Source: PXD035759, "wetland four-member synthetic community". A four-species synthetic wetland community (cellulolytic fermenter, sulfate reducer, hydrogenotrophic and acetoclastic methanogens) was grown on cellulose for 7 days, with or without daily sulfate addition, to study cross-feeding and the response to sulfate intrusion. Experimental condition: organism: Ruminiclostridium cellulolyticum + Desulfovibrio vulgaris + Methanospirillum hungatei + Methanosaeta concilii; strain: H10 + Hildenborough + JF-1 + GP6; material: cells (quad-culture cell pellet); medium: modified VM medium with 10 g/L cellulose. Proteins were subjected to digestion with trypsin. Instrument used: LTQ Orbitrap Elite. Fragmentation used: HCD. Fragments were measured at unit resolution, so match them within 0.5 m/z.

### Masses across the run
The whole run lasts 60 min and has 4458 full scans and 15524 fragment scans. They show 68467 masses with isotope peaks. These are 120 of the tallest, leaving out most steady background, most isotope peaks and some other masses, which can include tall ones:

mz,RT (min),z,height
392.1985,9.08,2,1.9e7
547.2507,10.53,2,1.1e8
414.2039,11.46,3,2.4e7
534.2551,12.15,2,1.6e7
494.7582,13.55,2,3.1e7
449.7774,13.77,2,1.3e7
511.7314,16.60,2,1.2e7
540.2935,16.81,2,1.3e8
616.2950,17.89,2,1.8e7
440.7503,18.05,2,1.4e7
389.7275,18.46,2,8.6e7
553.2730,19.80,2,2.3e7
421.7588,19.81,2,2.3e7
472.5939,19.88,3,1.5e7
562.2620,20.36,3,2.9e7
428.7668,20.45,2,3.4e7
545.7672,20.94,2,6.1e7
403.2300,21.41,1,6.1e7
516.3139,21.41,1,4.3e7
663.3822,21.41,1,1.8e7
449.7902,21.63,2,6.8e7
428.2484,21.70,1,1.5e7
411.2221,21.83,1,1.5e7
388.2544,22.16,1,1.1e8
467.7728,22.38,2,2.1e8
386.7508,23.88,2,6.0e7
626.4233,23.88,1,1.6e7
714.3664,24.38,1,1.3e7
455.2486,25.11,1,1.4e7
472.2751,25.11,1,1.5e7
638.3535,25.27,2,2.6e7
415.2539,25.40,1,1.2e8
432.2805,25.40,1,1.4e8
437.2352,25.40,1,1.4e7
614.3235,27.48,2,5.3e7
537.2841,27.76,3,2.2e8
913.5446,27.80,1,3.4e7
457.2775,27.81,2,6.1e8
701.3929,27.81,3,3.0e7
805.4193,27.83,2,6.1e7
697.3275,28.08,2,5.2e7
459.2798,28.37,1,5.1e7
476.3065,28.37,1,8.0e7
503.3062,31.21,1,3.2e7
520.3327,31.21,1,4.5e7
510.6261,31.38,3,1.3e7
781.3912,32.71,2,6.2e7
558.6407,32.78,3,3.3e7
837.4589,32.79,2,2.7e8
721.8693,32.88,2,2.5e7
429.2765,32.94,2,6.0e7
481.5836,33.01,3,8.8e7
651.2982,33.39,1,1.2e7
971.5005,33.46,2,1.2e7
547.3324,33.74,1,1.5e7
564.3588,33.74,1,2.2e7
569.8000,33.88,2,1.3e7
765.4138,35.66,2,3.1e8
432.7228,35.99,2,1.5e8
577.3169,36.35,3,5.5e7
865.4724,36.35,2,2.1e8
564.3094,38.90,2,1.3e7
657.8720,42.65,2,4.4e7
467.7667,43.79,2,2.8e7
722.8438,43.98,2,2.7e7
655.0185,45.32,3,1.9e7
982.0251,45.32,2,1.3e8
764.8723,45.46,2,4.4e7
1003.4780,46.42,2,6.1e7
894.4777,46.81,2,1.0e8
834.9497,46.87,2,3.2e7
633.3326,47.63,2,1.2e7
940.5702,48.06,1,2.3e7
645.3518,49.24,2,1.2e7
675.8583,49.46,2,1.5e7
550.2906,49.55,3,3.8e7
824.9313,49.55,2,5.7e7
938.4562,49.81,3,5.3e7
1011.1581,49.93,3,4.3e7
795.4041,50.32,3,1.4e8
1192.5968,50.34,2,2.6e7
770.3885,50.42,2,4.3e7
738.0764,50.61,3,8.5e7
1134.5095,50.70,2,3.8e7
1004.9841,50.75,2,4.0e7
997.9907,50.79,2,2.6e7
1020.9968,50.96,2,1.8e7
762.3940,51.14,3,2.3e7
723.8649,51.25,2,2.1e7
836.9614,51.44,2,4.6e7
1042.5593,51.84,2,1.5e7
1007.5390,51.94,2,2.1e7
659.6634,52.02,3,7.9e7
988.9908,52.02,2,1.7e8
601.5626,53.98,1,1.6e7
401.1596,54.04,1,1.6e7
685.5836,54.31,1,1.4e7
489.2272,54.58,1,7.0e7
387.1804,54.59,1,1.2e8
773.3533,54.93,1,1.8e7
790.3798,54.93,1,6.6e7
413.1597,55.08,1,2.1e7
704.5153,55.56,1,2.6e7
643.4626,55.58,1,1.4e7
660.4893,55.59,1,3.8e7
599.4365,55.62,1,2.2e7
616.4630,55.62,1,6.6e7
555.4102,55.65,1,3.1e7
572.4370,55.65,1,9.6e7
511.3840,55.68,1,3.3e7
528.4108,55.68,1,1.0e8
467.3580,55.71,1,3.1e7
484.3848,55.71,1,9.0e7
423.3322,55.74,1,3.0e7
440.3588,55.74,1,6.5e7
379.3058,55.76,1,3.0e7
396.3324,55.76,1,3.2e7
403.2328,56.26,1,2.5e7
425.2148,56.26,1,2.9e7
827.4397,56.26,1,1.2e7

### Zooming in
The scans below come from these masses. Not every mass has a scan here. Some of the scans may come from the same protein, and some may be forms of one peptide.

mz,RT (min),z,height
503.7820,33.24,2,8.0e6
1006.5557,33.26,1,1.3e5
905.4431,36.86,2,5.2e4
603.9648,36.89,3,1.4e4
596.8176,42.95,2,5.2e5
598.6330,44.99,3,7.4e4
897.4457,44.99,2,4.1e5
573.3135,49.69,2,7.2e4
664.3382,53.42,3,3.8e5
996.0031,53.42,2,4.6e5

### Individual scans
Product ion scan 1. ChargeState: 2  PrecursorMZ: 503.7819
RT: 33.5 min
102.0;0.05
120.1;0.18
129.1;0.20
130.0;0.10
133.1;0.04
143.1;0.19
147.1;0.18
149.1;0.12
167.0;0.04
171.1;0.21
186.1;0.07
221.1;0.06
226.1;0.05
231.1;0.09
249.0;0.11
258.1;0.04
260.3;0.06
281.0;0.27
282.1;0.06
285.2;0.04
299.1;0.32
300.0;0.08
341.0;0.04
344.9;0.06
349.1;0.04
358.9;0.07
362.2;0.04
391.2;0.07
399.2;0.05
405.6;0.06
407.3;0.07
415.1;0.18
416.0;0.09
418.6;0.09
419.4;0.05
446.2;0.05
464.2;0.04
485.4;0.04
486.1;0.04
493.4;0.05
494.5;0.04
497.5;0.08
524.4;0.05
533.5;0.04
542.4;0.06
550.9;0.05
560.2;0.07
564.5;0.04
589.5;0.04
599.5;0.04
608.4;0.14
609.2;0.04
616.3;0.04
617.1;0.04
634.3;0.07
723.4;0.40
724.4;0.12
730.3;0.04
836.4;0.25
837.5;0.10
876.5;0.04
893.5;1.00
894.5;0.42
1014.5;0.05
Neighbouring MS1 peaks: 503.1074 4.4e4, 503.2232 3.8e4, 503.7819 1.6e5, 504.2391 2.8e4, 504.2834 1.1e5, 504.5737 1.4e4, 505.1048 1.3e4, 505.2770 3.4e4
Fragment annotation:
120.1 → imm F
129.1 → y1-18
143.1 → a2
147.1 → y1
171.1 → b2
260.3 → y2
362.2 → y6(2+)
399.2 → b4
407.3 → y3
418.6 → y7(2+)
485.4 → a5
608.4 → y5
609.2 → y5+i
723.4 → y6
724.4 → y6+i
730.3 → b7-17
836.4 → y7
837.5 → y7+i
876.5 → y8-17
893.5 → y8
894.5 → y8+i
Top hit: IGIDNSFIK
Match confidence: 99%
Protein: Acetate kinase (ackA, B8I447)

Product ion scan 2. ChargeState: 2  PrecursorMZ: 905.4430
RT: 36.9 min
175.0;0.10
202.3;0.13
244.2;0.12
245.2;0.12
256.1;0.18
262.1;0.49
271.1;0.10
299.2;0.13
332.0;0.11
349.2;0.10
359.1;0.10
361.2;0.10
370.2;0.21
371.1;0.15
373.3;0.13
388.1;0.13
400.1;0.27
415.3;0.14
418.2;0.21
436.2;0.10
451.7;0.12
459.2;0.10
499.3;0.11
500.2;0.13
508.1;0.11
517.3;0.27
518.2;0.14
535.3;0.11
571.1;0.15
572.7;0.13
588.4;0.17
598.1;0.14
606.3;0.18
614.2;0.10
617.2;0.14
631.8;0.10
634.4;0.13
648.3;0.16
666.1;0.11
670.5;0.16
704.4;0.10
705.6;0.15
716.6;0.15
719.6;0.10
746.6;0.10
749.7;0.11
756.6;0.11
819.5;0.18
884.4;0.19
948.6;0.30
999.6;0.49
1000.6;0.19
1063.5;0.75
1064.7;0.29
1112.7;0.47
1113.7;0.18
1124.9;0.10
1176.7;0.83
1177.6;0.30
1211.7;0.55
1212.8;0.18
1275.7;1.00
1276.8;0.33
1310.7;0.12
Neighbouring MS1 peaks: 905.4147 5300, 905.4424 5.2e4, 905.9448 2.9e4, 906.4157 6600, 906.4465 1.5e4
Fragment annotation:
175.0 → y1
244.2 → b2-18
245.2 → b2-17
262.1 → b2
349.2 → b3
418.2 → b4-18
436.2 → b4
459.2 → y4
517.3 → b5-18
535.3 → b5
588.4 → y5-18
606.3 → y5
634.4 → b6
819.5 → y7
948.6 → y8
1063.5 → y9
1064.7 → y9+i
1176.7 → y10
1177.6 → y10+i
1275.7 → y11
1276.8 → y11+i
Top hit: FNSSVVIDENVM[Oxidation]NAVR
Match confidence: 99%
Protein: Acetate kinase (ackA, B8I447)

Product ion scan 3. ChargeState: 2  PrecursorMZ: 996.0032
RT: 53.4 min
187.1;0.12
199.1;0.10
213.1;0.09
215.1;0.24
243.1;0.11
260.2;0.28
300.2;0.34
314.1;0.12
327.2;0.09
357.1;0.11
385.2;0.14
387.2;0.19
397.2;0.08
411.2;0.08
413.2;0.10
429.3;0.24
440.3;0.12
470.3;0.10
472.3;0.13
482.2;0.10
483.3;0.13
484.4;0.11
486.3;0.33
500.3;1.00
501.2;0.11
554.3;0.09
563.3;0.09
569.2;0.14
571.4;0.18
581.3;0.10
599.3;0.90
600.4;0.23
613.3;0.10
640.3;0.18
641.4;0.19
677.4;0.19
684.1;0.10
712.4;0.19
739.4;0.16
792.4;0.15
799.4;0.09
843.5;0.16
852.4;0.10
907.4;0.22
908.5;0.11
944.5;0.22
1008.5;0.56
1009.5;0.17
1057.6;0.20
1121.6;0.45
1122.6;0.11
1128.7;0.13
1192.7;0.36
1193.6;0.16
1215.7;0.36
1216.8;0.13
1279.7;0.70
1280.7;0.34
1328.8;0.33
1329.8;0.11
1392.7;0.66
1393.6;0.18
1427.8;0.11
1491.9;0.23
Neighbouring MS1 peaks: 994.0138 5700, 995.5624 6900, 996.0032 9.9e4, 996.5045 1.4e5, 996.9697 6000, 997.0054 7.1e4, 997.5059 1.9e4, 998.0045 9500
Fragment annotation:
187.1 → b2
260.2 → y2
300.2 → b3
411.2 → b4-18
429.3 → b4
472.3 → a5
500.3 → b5
501.2 → b5+i
563.3 → y5
571.4 → a6
581.3 → b6-18
599.3 → b6
600.4 → b6+i
640.3 → y12(2+)
677.4 → y6
712.4 → b7
792.4 → y7
799.4 → b8
852.4 → b9-18
907.4 → y8
908.5 → y8+i
1008.5 → y9
1009.5 → y9+i
1121.6 → y10
1122.6 → y10+i
1192.7 → y11
1193.6 → y11+i
1279.7 → y12
1280.7 → y12+i
1392.7 → y13
1393.6 → y13+i
1491.9 → y14
Top hit: DAIEAVISALTDDNM[Oxidation]GVIK
Match confidence: 99%
Protein: Acetate kinase (ackA, B8I447)

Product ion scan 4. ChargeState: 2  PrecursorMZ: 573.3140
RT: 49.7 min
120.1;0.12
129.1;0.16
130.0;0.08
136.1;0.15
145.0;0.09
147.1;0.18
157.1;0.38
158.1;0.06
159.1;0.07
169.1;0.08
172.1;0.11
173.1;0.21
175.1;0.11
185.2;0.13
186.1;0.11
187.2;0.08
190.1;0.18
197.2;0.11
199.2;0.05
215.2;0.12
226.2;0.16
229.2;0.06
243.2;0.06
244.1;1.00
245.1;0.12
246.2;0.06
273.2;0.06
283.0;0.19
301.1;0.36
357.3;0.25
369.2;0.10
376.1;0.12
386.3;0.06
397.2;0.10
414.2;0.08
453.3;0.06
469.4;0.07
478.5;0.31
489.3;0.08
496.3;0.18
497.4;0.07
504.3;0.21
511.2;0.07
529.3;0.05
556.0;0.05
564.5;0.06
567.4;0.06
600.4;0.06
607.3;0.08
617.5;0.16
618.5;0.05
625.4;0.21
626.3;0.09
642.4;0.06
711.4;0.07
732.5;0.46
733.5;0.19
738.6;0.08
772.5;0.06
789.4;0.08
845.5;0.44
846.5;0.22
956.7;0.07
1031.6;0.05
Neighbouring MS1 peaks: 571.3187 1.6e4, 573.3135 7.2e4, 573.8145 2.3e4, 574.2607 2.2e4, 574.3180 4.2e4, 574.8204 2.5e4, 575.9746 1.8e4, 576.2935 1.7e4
Fragment annotation:
120.1 → imm F
129.1 → y1-18
145.0 → a2
147.1 → y1
173.1 → b2
226.2 → y2-18
244.1 → y2
273.2 → a3
283.0 → b3-18
301.1 → b3
357.3 → y3
386.3 → a4
397.2 → b4-17
414.2 → b4
478.5 → y8-18(2+)
504.3 → y4
511.2 → b5-18
529.3 → b5
564.5 → precursor-18(2+)
600.4 → y5-17
617.5 → y5
618.5 → y5+i
625.4 → b6-17
626.3 → b6-17+i
642.4 → b6
732.5 → y6
733.5 → y6+i
772.5 → b7-17
789.4 → b7
845.5 → y7
846.5 → y7+i
956.7 → y8-17
Top hit: DGQLDLFLPK
Match confidence: 99%
Protein: Heat shock protein, Hsp20 family (DVU_2442, Q729B0, Nitratidesulfovibrio vulgaris)

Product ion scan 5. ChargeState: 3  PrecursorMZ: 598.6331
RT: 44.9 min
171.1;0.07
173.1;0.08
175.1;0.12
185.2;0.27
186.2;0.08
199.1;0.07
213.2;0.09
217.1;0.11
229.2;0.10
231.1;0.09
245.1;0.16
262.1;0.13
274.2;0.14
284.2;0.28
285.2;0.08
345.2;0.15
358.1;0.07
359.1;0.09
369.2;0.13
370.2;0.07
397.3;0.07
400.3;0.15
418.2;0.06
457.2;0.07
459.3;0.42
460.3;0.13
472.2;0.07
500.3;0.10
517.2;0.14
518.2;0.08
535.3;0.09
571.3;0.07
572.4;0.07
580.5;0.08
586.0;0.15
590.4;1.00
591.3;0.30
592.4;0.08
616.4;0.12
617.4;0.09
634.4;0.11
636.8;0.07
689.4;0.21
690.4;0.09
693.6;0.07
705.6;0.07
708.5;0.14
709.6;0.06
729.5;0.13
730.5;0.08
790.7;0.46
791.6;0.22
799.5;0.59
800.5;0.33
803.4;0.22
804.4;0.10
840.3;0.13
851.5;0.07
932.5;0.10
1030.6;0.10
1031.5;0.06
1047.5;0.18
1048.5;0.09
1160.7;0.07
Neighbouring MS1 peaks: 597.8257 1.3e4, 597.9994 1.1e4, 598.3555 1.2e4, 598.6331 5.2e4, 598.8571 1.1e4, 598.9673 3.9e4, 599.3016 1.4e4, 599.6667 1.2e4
Compared with scan 2, the neutral mass is about 15.99 Da lighter. Shared peaks include scan 2's b2, b5, b6, y1 and y4. Shifted by that mass: scan 2's y5 to 590.4, y7 to 803.4, y8 to 932.5, y9 to 1047.5, y10 to 1160.7.
Fragment annotation:
173.1 → y3(2+)
175.1 → y1
245.1 → b2-17
262.1 → b2
274.2 → y2
345.2 → y3
418.2 → b4-18
459.3 → y4
460.3 → y4+i
517.2 → b5-18
535.3 → b5
590.4 → y5
591.3 → y5+i
616.4 → b6-18
634.4 → b6
689.4 → y6
690.4 → y6+i
803.4 → y7
804.4 → y7+i
932.5 → y8
1047.5 → y9
1048.5 → y9+i
1160.7 → y10
Top hit: FNSSVVIDENVMNAVR
Match confidence: 99%
Protein: Acetate kinase (ackA, B8I447)

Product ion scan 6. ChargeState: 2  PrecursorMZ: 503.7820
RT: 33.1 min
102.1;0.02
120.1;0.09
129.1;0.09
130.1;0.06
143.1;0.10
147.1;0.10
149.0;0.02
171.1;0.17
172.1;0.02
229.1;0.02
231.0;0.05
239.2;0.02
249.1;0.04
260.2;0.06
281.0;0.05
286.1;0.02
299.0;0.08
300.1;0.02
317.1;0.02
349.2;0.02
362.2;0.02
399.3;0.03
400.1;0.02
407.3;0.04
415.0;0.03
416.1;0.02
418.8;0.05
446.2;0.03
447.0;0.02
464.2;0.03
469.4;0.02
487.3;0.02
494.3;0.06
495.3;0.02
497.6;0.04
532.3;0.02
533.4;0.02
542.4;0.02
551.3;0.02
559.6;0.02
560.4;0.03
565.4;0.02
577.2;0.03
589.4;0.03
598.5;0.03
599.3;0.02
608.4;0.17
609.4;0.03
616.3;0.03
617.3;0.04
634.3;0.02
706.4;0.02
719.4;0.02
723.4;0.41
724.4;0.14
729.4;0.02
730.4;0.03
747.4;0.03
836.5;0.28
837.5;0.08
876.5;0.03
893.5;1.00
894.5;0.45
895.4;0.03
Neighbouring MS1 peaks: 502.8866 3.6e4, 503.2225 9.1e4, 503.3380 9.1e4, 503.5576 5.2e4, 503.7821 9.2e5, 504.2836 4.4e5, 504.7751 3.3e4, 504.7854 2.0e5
Same precursor as scan 1 and at about the same time. Recurring here: that scan's y1, y2, y3, y5, y6, y7, y7(2+) and y8.
Fragment annotation:
120.1 → imm F
129.1 → y1-18
143.1 → a2
147.1 → y1
171.1 → b2
260.2 → y2
399.3 → b4
407.3 → y3
418.8 → y7(2+)
494.3 → y4
608.4 → y5
609.4 → y5+i
706.4 → y6-17
723.4 → y6
724.4 → y6+i
729.4 → b7-18
730.4 → b7-17
747.4 → b7
836.5 → y7
837.5 → y7+i
876.5 → y8-17
893.5 → y8
894.5 → y8+i
Top hit: IGIDNSFIK
Match confidence: 99%
Protein: Acetate kinase (ackA, B8I447)

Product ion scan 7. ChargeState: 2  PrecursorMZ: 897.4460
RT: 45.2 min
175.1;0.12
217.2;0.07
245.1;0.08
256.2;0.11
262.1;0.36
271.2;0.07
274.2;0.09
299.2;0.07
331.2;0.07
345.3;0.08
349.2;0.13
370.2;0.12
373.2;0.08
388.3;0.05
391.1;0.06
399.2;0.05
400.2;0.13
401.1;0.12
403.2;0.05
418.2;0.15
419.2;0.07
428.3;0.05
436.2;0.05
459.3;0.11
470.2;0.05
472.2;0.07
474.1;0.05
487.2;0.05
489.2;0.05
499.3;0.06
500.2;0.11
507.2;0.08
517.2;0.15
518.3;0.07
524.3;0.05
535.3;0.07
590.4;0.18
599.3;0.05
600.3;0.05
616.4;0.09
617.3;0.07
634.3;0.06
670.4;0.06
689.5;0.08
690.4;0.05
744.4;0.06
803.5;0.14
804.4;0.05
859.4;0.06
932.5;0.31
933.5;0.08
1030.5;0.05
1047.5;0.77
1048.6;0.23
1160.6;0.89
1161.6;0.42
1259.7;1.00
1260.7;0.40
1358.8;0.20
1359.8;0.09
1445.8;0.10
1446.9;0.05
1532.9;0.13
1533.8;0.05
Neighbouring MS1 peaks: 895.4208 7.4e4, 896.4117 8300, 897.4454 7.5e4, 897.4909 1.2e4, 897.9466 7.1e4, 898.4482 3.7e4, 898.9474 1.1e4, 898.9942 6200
Same neutral mass as scan 5, in a different charge state and at about the same time. The peaks in common include that scan's y3, y4, y5, y6, y7, y8, y9 and y10.
Fragment annotation:
175.1 → y1
245.1 → b2-17
256.2 → y2-18
262.1 → b2
274.2 → y2
331.2 → b3-18
345.3 → y3
349.2 → b3
418.2 → b4-18
436.2 → b4
459.3 → y4
507.2 → a5
517.2 → b5-18
524.3 → y9(2+)
535.3 → b5
590.4 → y5
616.4 → b6-18
634.3 → b6
689.5 → y6
690.4 → y6+i
803.5 → y7
804.4 → y7+i
932.5 → y8
933.5 → y8+i
1030.5 → y9-17
1047.5 → y9
1048.6 → y9+i
1160.6 → y10
1161.6 → y10+i
1259.7 → y11
1260.7 → y11+i
1358.8 → y12
1359.8 → y12+i
1445.8 → y13
1446.9 → y13+i
1532.9 → y14
1533.8 → y14+i
Top hit: FNSSVVIDENVMNAVR
Match confidence: 99%
Protein: Acetate kinase (ackA, B8I447)

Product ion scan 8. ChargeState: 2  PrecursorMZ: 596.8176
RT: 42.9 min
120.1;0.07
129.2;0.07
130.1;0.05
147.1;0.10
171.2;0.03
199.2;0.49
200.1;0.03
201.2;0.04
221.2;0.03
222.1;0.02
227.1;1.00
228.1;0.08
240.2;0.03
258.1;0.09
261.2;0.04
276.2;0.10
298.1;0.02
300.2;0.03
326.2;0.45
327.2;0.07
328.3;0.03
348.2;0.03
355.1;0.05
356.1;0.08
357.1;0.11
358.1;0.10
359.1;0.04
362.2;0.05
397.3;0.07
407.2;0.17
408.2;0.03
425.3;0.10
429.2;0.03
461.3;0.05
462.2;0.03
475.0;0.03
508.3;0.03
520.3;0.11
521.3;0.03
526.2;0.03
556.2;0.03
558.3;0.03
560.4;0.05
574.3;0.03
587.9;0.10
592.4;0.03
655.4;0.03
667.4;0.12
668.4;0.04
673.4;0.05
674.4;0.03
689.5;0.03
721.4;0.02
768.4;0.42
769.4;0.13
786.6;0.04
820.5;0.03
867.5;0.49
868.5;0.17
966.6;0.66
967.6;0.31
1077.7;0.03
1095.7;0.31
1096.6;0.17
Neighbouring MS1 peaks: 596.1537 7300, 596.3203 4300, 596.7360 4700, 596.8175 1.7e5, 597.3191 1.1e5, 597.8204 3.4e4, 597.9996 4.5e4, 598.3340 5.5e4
Fragment annotation:
120.1 → imm F
129.2 → y1-18
147.1 → y1
199.2 → a2
227.1 → b2
258.1 → y2-18
276.2 → y2
298.1 → a3
326.2 → b3
397.3 → a4
407.2 → y3 or b4-18
425.3 → b4
508.3 → b5-18
520.3 → y4
521.3 → y4+i
526.2 → b5
587.9 → precursor-18(2+)
655.4 → b6-18
667.4 → y5
668.4 → y5+i
673.4 → b6
674.4 → b6+i
768.4 → y6
769.4 → y6+i
786.6 → b7
867.5 → y7
868.5 → y7+i
966.6 → y8
967.6 → y8+i
1077.7 → y9-18
1095.7 → y9
1096.6 → y9+i
Top hit: PEVVTFLMEK
Match confidence: 99%
Protein: Acetate kinase (ackA, B8I447)

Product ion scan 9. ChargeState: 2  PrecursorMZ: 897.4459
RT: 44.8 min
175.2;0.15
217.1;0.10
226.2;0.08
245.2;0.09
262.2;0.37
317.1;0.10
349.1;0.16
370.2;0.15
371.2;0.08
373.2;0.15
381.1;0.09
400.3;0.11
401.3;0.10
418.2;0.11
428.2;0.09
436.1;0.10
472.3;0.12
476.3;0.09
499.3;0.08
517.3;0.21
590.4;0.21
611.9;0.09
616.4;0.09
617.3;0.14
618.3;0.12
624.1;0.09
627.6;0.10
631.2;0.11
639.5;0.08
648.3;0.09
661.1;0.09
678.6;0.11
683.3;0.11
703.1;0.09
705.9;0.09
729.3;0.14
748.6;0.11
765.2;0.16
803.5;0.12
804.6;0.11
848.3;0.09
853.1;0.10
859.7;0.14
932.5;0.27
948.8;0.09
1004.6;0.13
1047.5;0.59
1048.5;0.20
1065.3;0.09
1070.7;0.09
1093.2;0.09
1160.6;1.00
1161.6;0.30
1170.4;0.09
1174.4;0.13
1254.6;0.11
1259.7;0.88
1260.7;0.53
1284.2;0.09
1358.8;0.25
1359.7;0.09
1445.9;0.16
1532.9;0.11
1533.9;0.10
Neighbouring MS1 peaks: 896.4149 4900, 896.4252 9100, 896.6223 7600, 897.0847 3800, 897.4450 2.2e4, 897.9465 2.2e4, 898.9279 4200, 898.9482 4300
Same precursor as scan 7 and at about the same time. Shared peaks include that scan's y7, y8, y9, y10, y11, y12, y13 and y14.
Fragment annotation:
175.2 → y1
245.2 → b2-17
262.2 → b2
349.1 → b3
418.2 → b4-18
436.1 → b4
517.3 → b5-18
590.4 → y5
616.4 → b6-18
617.3 → b6-17
803.5 → y7
932.5 → y8
1047.5 → y9
1048.5 → y9+i
1160.6 → y10
1161.6 → y10+i
1259.7 → y11
1260.7 → y11+i
1358.8 → y12
1359.7 → y12+i
1445.9 → y13
1532.9 → y14
1533.9 → y14+i
Top hit: FNSSVVIDENVMNAVR
Match confidence: 99%
Protein: Acetate kinase (ackA, B8I447)

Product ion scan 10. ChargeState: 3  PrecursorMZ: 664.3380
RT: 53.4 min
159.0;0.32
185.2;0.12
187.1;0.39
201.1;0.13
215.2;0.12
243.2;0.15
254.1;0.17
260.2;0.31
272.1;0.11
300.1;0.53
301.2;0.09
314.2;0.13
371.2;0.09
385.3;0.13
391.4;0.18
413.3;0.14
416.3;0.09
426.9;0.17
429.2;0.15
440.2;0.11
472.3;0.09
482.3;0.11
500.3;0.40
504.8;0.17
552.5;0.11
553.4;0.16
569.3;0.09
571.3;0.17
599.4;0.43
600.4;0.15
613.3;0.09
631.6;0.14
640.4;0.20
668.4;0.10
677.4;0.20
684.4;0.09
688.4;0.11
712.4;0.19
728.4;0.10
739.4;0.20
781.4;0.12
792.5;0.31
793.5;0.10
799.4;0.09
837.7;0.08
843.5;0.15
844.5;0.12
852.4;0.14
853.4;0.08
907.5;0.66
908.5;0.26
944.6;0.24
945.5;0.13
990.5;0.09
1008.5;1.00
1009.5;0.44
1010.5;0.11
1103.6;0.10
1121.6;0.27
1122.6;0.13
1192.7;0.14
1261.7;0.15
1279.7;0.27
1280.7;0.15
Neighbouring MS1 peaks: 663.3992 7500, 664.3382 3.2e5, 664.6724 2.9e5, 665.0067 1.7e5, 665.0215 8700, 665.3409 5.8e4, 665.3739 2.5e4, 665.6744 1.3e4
Same neutral mass as scan 3, at another charge and at about the same time. Recurring here: scan 3's y6, y7, y8, y9, y10, y11, y12 and y12(2+).
Fragment annotation:
159.0 → a2
187.1 → b2
260.2 → y2
272.1 → a3
300.1 → b3
416.3 → y4
426.9 → b9-18(2+)
429.2 → b4
482.3 → b5-18
500.3 → b5
504.8 → y9(2+)
552.5 → y10-18(2+)
571.3 → a6
599.4 → b6
640.4 → y12(2+)
677.4 → y6
684.4 → a7
712.4 → b7
781.4 → b8-18
792.5 → y7
793.5 → y7+i
799.4 → b8
837.7 → y16-18(2+)
907.5 → y8
908.5 → y8+i
990.5 → y9-18
1008.5 → y9
1009.5 → y9+i
1103.6 → y10-18
1121.6 → y10
1122.6 → y10+i
1192.7 → y11
1261.7 → y12-18
1279.7 → y12
1280.7 → y12+i
Top hit: DAIEAVISALTDDNM[Oxidation]GVIK
Match confidence: 99%
Protein: Acetate kinase (ackA, B8I447)

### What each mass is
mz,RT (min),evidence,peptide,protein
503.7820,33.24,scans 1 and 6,IGIDNSFIK,ackA
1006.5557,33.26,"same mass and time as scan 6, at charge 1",IGIDNSFIK,ackA
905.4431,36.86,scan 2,FNSSVVIDENVM[Oxidation]NAVR,ackA
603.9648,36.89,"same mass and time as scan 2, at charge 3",FNSSVVIDENVM[Oxidation]NAVR,ackA
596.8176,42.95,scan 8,PEVVTFLMEK,ackA
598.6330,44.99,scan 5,FNSSVVIDENVMNAVR,ackA
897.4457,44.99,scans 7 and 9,FNSSVVIDENVMNAVR,ackA
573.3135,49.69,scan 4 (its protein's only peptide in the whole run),DGQLDLFLPK,"Heat shock protein, Hsp20 family (Q729B0) (rests on one peptide)"
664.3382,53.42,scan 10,DAIEAVISALTDDNM[Oxidation]GVIK,ackA
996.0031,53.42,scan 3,DAIEAVISALTDDNM[Oxidation]GVIK,ackA

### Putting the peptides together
- Scans 1, 2, 3, 5, 6, 7, 8, 9 and 10: 4 peptides of Acetate kinase (ackA, B8I447). These scans cover residues 34-42, 62-80, 99-114 and 247-256 of its 397 residues.